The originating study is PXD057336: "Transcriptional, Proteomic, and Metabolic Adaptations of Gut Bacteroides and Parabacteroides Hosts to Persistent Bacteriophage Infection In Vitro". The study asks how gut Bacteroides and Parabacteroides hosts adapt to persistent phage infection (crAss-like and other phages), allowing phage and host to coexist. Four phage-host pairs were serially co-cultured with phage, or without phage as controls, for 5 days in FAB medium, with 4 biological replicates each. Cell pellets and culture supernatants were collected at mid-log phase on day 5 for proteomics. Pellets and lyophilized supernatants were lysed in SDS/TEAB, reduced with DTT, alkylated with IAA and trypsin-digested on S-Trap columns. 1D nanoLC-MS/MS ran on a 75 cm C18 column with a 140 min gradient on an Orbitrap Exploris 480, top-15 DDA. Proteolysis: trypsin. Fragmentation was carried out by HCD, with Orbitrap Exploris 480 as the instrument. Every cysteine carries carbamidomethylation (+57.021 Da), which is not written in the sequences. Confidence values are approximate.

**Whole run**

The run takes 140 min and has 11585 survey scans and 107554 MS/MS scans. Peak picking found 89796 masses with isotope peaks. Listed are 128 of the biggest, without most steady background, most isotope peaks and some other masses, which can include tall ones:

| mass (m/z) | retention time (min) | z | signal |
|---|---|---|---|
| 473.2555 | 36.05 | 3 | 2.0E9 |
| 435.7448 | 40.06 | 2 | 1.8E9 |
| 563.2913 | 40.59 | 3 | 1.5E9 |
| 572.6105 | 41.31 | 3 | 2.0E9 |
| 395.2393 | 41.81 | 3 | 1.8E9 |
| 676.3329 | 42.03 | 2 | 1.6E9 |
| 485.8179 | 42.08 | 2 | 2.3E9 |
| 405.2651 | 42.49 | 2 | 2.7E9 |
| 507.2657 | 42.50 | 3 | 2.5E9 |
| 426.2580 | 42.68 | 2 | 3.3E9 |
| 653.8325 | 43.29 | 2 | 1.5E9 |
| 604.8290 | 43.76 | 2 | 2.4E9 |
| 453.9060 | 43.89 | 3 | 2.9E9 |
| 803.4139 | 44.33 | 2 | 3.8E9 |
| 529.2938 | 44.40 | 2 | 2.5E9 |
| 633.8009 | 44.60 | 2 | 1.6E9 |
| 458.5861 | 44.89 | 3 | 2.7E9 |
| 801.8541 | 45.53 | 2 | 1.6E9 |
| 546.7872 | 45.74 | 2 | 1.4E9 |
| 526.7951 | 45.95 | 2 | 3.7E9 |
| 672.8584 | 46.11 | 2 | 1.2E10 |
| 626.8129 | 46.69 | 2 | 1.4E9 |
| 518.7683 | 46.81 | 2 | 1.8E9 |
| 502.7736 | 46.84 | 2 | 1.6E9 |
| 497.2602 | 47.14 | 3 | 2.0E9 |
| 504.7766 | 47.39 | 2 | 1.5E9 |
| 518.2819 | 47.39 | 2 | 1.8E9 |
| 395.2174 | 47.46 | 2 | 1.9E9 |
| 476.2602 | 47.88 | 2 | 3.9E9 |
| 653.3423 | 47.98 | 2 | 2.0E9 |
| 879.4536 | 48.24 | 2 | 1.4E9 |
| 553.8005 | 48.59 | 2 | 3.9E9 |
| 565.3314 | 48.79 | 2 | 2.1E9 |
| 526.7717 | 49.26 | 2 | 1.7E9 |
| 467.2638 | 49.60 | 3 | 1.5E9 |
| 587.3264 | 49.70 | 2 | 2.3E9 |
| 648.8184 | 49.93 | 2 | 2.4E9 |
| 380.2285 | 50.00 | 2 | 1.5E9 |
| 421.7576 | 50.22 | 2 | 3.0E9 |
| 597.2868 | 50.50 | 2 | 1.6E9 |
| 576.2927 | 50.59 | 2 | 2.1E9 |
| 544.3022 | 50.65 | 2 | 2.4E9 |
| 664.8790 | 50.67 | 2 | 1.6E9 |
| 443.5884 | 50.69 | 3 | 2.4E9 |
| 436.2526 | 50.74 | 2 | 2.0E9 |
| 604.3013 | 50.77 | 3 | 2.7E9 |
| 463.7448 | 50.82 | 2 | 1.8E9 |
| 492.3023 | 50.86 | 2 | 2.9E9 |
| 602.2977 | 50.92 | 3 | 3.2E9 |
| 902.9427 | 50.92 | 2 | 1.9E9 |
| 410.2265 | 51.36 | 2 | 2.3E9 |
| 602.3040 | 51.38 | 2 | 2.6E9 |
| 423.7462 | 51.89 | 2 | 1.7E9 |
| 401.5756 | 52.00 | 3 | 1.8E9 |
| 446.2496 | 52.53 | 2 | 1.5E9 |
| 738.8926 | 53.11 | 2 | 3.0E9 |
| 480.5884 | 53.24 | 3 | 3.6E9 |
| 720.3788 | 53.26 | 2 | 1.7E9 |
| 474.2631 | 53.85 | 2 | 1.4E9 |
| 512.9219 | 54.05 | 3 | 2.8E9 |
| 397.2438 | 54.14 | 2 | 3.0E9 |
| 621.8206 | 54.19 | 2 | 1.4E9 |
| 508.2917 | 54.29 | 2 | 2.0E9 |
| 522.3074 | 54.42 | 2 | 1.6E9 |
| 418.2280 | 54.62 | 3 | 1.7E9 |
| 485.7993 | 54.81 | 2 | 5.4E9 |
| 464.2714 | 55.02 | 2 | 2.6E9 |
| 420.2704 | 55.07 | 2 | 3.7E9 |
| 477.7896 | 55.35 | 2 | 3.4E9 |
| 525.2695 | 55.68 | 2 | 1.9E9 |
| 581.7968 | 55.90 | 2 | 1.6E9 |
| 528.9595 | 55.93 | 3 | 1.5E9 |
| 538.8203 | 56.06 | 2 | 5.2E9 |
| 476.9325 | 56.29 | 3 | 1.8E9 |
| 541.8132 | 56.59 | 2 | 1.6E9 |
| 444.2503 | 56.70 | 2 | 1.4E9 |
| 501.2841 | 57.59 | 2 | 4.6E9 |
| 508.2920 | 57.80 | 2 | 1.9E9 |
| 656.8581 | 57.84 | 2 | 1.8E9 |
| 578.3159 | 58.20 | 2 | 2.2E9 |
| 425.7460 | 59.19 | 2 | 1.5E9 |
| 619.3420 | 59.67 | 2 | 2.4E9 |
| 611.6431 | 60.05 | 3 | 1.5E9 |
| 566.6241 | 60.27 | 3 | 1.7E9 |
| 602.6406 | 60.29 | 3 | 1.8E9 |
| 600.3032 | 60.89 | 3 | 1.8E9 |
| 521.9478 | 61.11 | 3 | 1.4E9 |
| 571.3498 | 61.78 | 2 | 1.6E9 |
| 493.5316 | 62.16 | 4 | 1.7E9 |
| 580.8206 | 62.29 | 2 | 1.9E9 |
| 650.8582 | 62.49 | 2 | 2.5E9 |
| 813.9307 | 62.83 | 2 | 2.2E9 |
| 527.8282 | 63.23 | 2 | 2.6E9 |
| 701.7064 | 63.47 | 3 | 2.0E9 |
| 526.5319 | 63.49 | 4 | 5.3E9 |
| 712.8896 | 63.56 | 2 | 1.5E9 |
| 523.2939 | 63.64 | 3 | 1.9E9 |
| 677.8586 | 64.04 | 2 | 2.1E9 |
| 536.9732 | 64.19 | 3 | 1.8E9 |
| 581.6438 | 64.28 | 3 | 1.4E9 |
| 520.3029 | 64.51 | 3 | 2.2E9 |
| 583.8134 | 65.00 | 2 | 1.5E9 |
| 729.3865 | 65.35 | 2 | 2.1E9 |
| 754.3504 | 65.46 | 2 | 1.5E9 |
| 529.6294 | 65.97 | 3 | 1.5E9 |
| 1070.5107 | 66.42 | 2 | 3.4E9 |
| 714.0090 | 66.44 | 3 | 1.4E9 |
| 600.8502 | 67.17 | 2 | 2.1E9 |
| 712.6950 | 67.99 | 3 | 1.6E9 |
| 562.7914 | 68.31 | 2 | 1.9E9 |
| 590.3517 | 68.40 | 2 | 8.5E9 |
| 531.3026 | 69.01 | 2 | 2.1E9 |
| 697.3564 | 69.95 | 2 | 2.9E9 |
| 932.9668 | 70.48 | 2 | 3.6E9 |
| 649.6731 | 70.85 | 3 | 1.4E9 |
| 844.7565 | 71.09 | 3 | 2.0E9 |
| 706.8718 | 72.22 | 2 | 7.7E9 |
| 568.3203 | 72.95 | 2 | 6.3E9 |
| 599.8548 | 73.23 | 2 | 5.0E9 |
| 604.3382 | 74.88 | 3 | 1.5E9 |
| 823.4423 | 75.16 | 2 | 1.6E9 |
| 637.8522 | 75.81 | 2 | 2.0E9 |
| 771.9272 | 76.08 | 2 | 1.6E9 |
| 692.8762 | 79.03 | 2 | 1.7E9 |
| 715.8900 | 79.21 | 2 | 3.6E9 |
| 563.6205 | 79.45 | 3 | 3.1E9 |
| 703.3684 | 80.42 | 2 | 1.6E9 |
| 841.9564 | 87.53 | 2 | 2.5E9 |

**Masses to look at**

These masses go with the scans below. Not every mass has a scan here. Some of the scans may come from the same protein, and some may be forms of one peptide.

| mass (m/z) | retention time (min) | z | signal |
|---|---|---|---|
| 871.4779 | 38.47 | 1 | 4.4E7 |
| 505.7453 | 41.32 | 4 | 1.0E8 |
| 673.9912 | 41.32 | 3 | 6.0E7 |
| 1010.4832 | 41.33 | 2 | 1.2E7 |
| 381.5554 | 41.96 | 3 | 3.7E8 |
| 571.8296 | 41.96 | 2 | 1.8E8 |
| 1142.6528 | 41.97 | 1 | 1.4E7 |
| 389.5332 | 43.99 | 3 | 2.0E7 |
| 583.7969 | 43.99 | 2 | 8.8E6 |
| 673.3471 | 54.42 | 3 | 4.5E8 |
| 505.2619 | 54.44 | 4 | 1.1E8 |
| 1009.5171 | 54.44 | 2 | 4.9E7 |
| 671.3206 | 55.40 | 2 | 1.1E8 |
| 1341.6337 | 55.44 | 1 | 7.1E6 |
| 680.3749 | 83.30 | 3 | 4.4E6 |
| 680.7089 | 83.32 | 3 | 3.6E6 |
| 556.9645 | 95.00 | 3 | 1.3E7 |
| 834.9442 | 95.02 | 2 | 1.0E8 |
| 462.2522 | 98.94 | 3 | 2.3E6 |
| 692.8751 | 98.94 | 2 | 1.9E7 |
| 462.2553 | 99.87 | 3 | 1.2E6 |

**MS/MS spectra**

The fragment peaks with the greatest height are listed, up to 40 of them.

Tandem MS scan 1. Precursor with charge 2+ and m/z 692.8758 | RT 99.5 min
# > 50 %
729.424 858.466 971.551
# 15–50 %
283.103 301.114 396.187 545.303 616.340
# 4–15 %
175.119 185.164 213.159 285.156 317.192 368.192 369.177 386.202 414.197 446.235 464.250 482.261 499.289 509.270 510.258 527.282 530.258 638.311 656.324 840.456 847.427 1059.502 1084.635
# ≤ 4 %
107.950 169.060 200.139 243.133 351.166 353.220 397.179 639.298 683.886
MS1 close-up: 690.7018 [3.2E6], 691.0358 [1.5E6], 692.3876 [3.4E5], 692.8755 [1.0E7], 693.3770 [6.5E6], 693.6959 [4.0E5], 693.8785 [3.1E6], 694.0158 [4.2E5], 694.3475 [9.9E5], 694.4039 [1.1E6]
Sequences that fit:
- EGNLLELAVEAAR (prob. 0.99)
Identified fragments:
858.47 y8
971.55 y9
729.42 y7
616.34 y6
301.11 b3
283.10 b3-H2O
545.30 y5
396.19 b4-H2O
414.20 b4
446.24 y4
1084.64 y10
386.20 a4
317.19 y3
175.12 y1
509.27 b5-H2O
510.26 b5-NH3
527.28 b5
638.31 b6-H2O
499.29 a5
656.32 b6
285.16 internal-GNL
639.30 b6-NH3
169.06 b2-H2O
243.13 internal-LE

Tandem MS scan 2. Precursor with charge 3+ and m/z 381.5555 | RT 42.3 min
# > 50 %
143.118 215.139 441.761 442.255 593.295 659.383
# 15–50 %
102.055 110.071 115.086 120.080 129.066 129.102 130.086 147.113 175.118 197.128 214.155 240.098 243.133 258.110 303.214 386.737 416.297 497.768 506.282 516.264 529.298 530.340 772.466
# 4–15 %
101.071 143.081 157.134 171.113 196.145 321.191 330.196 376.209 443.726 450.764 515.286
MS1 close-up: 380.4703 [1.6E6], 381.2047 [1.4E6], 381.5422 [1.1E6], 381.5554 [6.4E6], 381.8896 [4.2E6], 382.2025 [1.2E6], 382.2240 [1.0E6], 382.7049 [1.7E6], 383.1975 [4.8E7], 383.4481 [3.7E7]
Sequences that fit:
- LEQIENLKR (prob. 0.99)
Identified fragments:
442.26 y7-NH3++
659.38 y5
441.76 y7-H2O++
215.14 a2
506.28 y8-H2O++
175.12 y1
102.06 immonium E
772.47 y6
530.34 y4
386.74 y6++
243.13 b2
240.10 internal-EQ-H2O
303.21 y2
416.30 y3
258.11 internal-EQ
321.19 y5-H2O++
330.20 y5++
101.07 immonium Q
515.29 y8++
450.76 y7++

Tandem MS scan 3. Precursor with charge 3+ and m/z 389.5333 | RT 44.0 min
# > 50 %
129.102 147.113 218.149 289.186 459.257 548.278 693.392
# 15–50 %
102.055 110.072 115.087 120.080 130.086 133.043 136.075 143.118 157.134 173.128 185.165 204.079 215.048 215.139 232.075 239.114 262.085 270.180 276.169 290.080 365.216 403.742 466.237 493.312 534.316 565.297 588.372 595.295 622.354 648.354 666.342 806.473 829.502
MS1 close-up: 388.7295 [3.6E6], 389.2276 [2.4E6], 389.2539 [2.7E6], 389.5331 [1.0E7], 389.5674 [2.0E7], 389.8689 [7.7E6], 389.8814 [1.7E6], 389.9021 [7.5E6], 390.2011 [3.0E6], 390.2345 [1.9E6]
Sequences that fit:
- ACELAEKFAK (prob. 0.99)
Identified fragments:
129.10 y1-H2O
147.11 y1
693.39 y6
548.28 y9++
218.15 y2
459.26 y8-H2O++
276.17 internal-KF
130.09 y1-NH3
806.47 y7
290.08 internal-CE
133.04 immonium C(cam)
365.22 y3
232.08 b2
622.35 y5
262.09 internal-CE-CO
102.06 immonium E
204.08 a2
120.08 immonium F
493.31 y4
403.74 y7++

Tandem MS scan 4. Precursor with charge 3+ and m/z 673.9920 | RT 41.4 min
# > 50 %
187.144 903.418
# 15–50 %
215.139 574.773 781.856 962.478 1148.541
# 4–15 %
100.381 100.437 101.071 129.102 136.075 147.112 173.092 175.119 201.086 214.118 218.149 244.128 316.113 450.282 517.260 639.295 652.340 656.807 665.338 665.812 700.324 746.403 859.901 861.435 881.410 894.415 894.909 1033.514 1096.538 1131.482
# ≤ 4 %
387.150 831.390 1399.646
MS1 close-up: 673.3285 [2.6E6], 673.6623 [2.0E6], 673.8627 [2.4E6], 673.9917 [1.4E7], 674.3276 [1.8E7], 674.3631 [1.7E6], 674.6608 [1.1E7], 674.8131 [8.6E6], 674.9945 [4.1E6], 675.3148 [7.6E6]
Sequences that fit:
- TISGVYSSESKNDSDFKR (prob. 0.99)
Identified fragments:
187.14 a2
903.42 y16++
781.86 y13++
215.14 b2
859.90 y15++
894.91 y16-NH3++
700.32 y12++
175.12 y1
894.42 y16-H2O++
881.41 y7
656.81 y11++
1096.54 y9
450.28 y3
652.34 y5
244.13 internal-SGV
136.08 immonium Y
831.39 y14++
1399.65 y12

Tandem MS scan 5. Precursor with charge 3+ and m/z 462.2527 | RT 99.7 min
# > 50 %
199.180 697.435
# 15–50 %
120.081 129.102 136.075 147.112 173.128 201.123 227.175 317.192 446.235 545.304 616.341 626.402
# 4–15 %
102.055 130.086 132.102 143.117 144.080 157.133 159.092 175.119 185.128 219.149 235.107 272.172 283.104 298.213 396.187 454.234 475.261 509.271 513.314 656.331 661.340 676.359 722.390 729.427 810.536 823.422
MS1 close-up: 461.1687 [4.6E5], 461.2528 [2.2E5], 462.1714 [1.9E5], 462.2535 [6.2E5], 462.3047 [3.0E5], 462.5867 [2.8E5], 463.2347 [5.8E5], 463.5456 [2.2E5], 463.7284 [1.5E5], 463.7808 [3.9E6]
Same neutral mass as scan 1, at another charge and at about the same time. Recurring here: scan 1's b6, y1, y3, y4, y5, y6 and y7.
Sequences that fit:
- EGNLLELAVEAAR (prob. 0.99)
Identified fragments:
446.24 y4
545.30 y5
616.34 y6
317.19 y3
175.12 y1
102.06 a1
729.43 y7
396.19 b4-H2O
823.42 b8-NH3
283.10 b3-H2O
509.27 b5-H2O
656.33 b6

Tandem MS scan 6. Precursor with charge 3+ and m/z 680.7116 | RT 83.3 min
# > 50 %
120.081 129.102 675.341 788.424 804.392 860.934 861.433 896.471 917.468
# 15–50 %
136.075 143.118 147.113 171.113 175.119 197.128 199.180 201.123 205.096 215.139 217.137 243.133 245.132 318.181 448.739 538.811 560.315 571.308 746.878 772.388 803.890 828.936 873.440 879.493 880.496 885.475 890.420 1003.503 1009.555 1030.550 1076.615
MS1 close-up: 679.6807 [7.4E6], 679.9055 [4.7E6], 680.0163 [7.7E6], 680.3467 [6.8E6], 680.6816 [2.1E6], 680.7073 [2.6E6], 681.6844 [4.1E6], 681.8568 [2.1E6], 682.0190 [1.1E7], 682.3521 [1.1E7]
Sequences that fit:
- LEKEAPIDILEIDNTAVR selected as M+1 (prob. 0.90)
Identified fragments:
917.47 y8
788.42 y7
896.47 b8
675.34 y6
1009.56 b9
448.74 b8++
1030.55 y9
560.32 y5
175.12 y1
243.13 b2
215.14 a2
571.31 b5

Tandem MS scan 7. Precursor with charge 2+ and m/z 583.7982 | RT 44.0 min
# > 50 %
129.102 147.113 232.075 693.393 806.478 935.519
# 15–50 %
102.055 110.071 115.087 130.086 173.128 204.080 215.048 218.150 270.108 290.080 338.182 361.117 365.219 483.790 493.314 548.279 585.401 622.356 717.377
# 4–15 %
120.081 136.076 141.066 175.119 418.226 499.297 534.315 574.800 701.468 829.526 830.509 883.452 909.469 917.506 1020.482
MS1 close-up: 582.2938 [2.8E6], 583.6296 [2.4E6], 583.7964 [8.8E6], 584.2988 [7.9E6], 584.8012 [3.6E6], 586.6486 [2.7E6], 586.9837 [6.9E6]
Same neutral mass as scan 3, at another charge and at about the same time. The peaks in common include scan 3's y1, y2, y3, y4, y5, y6, y7 and y9++.
Sequences that fit:
- ACELAEKFAK (prob. 0.99)
Identified fragments:
129.10 y1-H2O
935.52 y8
232.08 b2
693.39 y6
806.48 y7
147.11 y1
361.12 b3
548.28 y9++
204.08 a2
130.09 y1-NH3
218.15 y2
622.36 y5
102.06 immonium E
365.22 y3
493.31 y4
290.08 internal-CE
917.51 y8-H2O
120.08 immonium F
1020.48 b9

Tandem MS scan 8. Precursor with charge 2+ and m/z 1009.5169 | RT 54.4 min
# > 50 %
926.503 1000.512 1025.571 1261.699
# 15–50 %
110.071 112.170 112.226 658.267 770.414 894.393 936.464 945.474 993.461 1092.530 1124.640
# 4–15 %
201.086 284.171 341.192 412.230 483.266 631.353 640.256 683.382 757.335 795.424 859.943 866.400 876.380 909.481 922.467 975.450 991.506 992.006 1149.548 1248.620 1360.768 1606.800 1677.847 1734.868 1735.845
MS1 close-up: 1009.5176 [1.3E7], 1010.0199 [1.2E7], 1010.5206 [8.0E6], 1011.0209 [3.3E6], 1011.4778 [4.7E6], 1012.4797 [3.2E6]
Sequences that fit:
- EAVENDVHVVGVSSLAAGHK (prob. 0.99)
Identified fragments:
1000.51 p-H2O++
1025.57 y11
926.50 y10
1261.70 y13
993.46 b9
894.39 b8
1124.64 y12
1092.53 b10
770.41 y8
658.27 b6
110.07 immonium H
936.46 b19++
859.94 y17++
341.19 y3
1360.77 y14
412.23 y4
1248.62 b12
795.42 y16++
483.27 y5
284.17 y2
909.48 y18++
1734.87 b18
757.34 b7
631.35 y13++
876.38 b8-H2O
1677.85 b17
975.45 b9-H2O
683.38 y7
201.09 b2
640.26 b6-H2O
866.40 a8
1606.80 b16
1149.55 b11

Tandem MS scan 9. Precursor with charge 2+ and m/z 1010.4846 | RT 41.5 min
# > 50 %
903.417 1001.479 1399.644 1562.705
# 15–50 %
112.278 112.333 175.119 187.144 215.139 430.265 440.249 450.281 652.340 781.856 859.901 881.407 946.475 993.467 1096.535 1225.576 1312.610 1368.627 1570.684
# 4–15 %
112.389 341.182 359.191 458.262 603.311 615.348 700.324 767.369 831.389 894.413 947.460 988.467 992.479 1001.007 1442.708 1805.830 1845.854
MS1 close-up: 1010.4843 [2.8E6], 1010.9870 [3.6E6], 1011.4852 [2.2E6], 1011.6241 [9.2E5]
Same neutral mass as scan 4, in a different charge state and at about the same time. Recurring here: that scan's y7, y9, y12, y12++, y13++, y14++, y15++ and y16++.
Sequences that fit:
- TISGVYSSESKNDSDFKR (prob. 0.99)
Identified fragments:
903.42 y16++
1001.48 p-H2O++
1562.71 y13
1399.64 y12
781.86 y13++
175.12 y1
450.28 y3
1096.54 y9
187.14 a2
652.34 y5
1312.61 y11
859.90 y15++
881.41 y7
215.14 b2
430.27 a5
440.25 b5-H2O
1225.58 y10
1570.68 b15
1368.63 b13
359.19 b4
1805.83 y16
992.48 y8-NH3
458.26 b5
341.18 b4-H2O
1845.85 b17
700.32 y12++
831.39 y14++
767.37 y6
603.31 b6-H2O
894.41 y16-H2O++

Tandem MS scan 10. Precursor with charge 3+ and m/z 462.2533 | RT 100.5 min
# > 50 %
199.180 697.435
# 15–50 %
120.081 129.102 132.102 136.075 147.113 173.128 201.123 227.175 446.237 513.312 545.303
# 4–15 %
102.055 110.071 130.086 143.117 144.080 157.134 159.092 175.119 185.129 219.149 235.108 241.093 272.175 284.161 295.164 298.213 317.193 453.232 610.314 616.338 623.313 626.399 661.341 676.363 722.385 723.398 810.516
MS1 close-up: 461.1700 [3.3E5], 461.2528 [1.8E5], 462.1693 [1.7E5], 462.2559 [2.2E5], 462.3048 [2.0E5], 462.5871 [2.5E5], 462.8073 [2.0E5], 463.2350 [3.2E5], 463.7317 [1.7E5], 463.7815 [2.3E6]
Same neutral mass as scan 1, at another charge. Shared peaks include that scan's y1, y3, y4, y5 and y6.
Sequences that fit:
- EGNLLELAVEAAR (prob. 0.90)
Identified fragments:
545.30 y5
446.24 y4
616.34 y6
175.12 y1
102.06 a1
317.19 y3
Probably mixed in: IIAILQPR, charge 2, m/z 462.31; its peaks: b2 227.18, b3 298.21, y4 513.31, y5 626.40, y6 697.44, y7 810.52

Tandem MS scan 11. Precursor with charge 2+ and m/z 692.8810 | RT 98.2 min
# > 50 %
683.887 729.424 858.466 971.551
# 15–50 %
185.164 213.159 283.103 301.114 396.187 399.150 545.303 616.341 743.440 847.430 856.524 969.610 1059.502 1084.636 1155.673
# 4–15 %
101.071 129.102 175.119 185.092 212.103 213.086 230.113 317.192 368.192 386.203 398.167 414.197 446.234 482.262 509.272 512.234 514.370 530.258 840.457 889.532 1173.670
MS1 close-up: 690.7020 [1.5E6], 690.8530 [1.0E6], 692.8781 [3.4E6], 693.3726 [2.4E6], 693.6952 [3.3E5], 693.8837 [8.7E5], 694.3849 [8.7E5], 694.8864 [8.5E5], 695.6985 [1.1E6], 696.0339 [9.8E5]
Same neutral mass as scan 10, in a different charge state, but 2 min earlier. Recurring here: scan 10's y1, y3, y4, y5 and y6.
Sequences that fit:
- EGNLLELAVEAAR (prob. 0.90)
Identified fragments:
858.47 y8
971.55 y9
729.42 y7
616.34 y6
301.11 b3
1084.64 y10
283.10 b3-H2O
545.30 y5
396.19 b4-H2O
386.20 a4
175.12 y1
414.20 b4
446.23 y4
317.19 y3
509.27 b5-H2O
Probably mixed in: QTADLINDLILR, charge 2, m/z 692.89; its peaks: b2 230.11, y4 514.37, y6 743.44, y7 856.52, y8 969.61, y10 1155.67

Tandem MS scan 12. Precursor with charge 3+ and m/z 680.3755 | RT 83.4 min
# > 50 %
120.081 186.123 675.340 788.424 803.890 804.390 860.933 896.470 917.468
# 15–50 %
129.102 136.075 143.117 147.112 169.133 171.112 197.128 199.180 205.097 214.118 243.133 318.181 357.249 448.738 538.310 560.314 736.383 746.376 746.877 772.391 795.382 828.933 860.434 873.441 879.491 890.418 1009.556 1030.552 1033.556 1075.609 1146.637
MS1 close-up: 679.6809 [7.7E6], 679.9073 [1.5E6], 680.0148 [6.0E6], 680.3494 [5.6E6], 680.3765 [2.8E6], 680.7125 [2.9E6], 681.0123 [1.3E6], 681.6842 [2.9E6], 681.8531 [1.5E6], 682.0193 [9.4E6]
Sequences that fit:
- LEKEAPIDILEIDNTAVR (prob. 0.90)
Identified fragments:
917.47 y8
896.47 b8
788.42 y7
675.34 y6
1009.56 b9
1030.55 y9
448.74 b8++
560.31 y5
243.13 b2

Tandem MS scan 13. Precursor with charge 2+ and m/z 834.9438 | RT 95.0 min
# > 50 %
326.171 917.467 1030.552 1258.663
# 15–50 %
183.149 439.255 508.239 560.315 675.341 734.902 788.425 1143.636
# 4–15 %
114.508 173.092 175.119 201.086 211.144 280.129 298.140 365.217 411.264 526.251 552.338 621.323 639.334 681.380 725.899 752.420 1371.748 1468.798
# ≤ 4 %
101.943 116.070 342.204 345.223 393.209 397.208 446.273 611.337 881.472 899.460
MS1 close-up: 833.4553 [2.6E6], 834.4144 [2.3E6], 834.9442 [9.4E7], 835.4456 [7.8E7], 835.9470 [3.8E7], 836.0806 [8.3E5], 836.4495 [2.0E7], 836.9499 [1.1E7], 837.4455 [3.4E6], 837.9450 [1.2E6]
Relative to scan 12, the neutral mass is about 370.23 Da lighter. Shared peaks include that scan's y5, y6, y7, y8 and y9. Moved by the same mass: that scan's b8 to 526.25 (b5 here), b9 to 639.33 (b6 here).
Sequences that fit:
- EAPIDILEIDNTAVR (prob. 0.99)
Identified fragments:
1030.55 y9
917.47 y8
326.17 internal-PID
1258.66 y11
734.90 y13++
788.43 y7
183.15 internal-PI-CO
675.34 y6
1143.64 y10
439.26 internal-PIDI
508.24 b5-H2O
560.32 y5
211.14 internal-PI
639.33 b6
681.38 internal-PIDILE
175.12 y1
1371.75 y12
298.14 b3
552.34 internal-PIDIL
621.32 b6-H2O
1468.80 y13
280.13 b3-H2O
201.09 b2
526.25 b5
173.09 a2
725.90 y13-H2O++
752.42 b7
345.22 y3
393.21 b4-H2O
397.21 internal-APID
446.27 y4
611.34 a6
899.46 y8-H2O
342.20 internal-IDI

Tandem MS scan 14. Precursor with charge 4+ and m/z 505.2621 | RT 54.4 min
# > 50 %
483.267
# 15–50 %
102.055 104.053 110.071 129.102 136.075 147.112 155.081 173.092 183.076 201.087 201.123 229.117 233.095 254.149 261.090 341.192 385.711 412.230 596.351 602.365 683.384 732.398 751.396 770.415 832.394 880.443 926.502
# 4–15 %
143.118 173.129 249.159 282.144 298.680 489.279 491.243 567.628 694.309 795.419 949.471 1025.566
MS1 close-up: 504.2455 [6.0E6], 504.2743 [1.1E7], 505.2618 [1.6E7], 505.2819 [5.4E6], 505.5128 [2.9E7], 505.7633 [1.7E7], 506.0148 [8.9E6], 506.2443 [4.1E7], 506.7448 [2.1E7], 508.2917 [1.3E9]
Same neutral mass as scan 8, in a different charge state and at about the same time. Shared peaks include that scan's y3, y4, y5, y7, y8, y10, y11 and y16++.
Sequences that fit:
- EAVENDVHVVGVSSLAAGHK (prob. 0.99)
Identified fragments:
483.27 y5
770.42 y8
412.23 y4
102.06 a1
173.09 a2
683.38 y7
129.10 y1-H2O
596.35 y6
110.07 immonium H
201.09 b2
183.08 b2-H2O
147.11 y1
385.71 y8++
201.12 internal-SL
229.12 internal-VE
926.50 y10
341.19 y3
282.14 b3-H2O
795.42 y16++
1025.57 y11
298.68 y6++
173.13 internal-SL-CO

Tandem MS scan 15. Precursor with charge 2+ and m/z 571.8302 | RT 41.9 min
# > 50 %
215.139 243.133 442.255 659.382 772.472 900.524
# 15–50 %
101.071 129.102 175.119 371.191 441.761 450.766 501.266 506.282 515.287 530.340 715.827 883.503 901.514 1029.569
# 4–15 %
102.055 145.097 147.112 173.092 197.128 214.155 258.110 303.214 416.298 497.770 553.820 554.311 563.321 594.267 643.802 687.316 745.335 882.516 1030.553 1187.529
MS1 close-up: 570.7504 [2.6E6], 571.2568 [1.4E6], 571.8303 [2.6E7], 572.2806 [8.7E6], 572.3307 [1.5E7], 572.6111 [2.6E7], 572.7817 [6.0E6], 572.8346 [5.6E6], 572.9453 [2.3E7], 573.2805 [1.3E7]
The same neutral mass as scan 2, in a different charge state and at about the same time. Shared peaks include that scan's y1, y2, y3, y4, y5, y6, y7++ and y8++.
Sequences that fit:
- LEQIENLKR (prob. 0.99)
Identified fragments:
900.52 y7
215.14 a2
659.38 y5
772.47 y6
442.26 y7-NH3++
243.13 b2
441.76 y7-H2O++
371.19 b3
101.07 immonium Q
450.77 y7++
175.12 y1
515.29 y8++
506.28 y8-H2O++
530.34 y4
1029.57 y8
883.50 y7-NH3
563.32 p-NH3++
303.21 y2
102.06 immonium E
882.52 y7-H2O
258.11 internal-EQ
416.30 y3

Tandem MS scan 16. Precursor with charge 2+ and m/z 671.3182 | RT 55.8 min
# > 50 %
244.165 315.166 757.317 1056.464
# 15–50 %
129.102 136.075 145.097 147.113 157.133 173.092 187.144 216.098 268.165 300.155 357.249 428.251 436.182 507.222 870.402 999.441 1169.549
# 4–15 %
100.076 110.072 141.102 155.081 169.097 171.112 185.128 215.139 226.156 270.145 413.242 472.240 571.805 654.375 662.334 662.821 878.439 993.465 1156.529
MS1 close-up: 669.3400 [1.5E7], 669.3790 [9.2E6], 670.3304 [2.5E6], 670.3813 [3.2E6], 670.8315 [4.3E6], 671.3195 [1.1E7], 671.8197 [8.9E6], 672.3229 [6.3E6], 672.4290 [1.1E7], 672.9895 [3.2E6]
Sequences that fit:
- ATLGEISYACEK (prob. 0.99)
Identified fragments:
1056.46 y9
757.32 y6
870.40 y7
136.08 immonium Y
300.16 internal-LGE
173.09 b2
268.17 b3-H2O
1169.55 y10
129.10 y1-H2O
187.14 internal-TL-CO
999.44 y8
507.22 y4
145.10 a2
436.18 y3
147.11 y1
215.14 internal-TL
171.11 internal-LG
155.08 b2-H2O
413.24 internal-LGEI
472.24 b5

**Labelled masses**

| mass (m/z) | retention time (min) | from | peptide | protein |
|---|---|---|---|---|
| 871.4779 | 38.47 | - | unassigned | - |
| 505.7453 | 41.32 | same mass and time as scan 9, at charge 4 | TISGVYSSESKNDSDFKR | methylmalonyl-CoA mutase (A0A3E4I5R5) |
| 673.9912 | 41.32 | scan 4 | TISGVYSSESKNDSDFKR | methylmalonyl-CoA mutase (A0A3E4I5R5) |
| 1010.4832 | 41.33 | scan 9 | TISGVYSSESKNDSDFKR | methylmalonyl-CoA mutase (A0A3E4I5R5) |
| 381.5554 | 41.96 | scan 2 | LEQIENLKR | methylmalonyl-CoA mutase (A0A3E4I5R5) |
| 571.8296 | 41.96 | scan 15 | LEQIENLKR | methylmalonyl-CoA mutase (A0A3E4I5R5) |
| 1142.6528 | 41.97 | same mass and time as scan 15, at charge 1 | LEQIENLKR | methylmalonyl-CoA mutase (A0A3E4I5R5) |
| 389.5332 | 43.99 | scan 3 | ACELAEKFAK | methylmalonyl-CoA mutase (A0A3E4I5R5) |
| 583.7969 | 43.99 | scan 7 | ACELAEKFAK | methylmalonyl-CoA mutase (A0A3E4I5R5) |
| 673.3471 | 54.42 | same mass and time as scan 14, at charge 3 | EAVENDVHVVGVSSLAAGHK | methylmalonyl-CoA mutase (A0A3E4I5R5) |
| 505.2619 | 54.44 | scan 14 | EAVENDVHVVGVSSLAAGHK | methylmalonyl-CoA mutase (A0A3E4I5R5) |
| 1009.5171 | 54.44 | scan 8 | EAVENDVHVVGVSSLAAGHK | methylmalonyl-CoA mutase (A0A3E4I5R5) |
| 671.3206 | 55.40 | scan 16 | ATLGEISYACEK | methylmalonyl-CoA mutase (A0A3E4I5R5) |
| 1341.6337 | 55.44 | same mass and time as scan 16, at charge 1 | ATLGEISYACEK | methylmalonyl-CoA mutase (A0A3E4I5R5) |
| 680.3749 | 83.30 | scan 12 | LEKEAPIDILEIDNTAVR | methylmalonyl-CoA mutase (A0A3E4I5R5) |
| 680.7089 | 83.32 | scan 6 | LEKEAPIDILEIDNTAVR selected as M+1 | methylmalonyl-CoA mutase (A0A3E4I5R5) |
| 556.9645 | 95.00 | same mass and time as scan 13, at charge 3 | EAPIDILEIDNTAVR | methylmalonyl-CoA mutase (A0A3E4I5R5) |
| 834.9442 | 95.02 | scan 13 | EAPIDILEIDNTAVR | methylmalonyl-CoA mutase (A0A3E4I5R5) |
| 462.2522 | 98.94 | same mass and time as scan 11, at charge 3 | EGNLLELAVEAAR | methylmalonyl-CoA mutase (A0A3E4I5R5) |
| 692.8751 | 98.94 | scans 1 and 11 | EGNLLELAVEAAR | methylmalonyl-CoA mutase (A0A3E4I5R5) |
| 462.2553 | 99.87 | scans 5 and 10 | EGNLLELAVEAAR | methylmalonyl-CoA mutase (A0A3E4I5R5) |

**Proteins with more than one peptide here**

- Scans 1, 2, 3, 4, 5, 6, 7, 8, 9, 10, 11, 12, 13, 14, 15 and 16: 8 peptides of methylmalonyl-CoA mutase (DWX27_18860, A0A3E4I5R5, Bacteroides intestinalis). These scans cover residues 466-492, 517-529, 532-543, 554-581 and 632-651 of its 715 residues.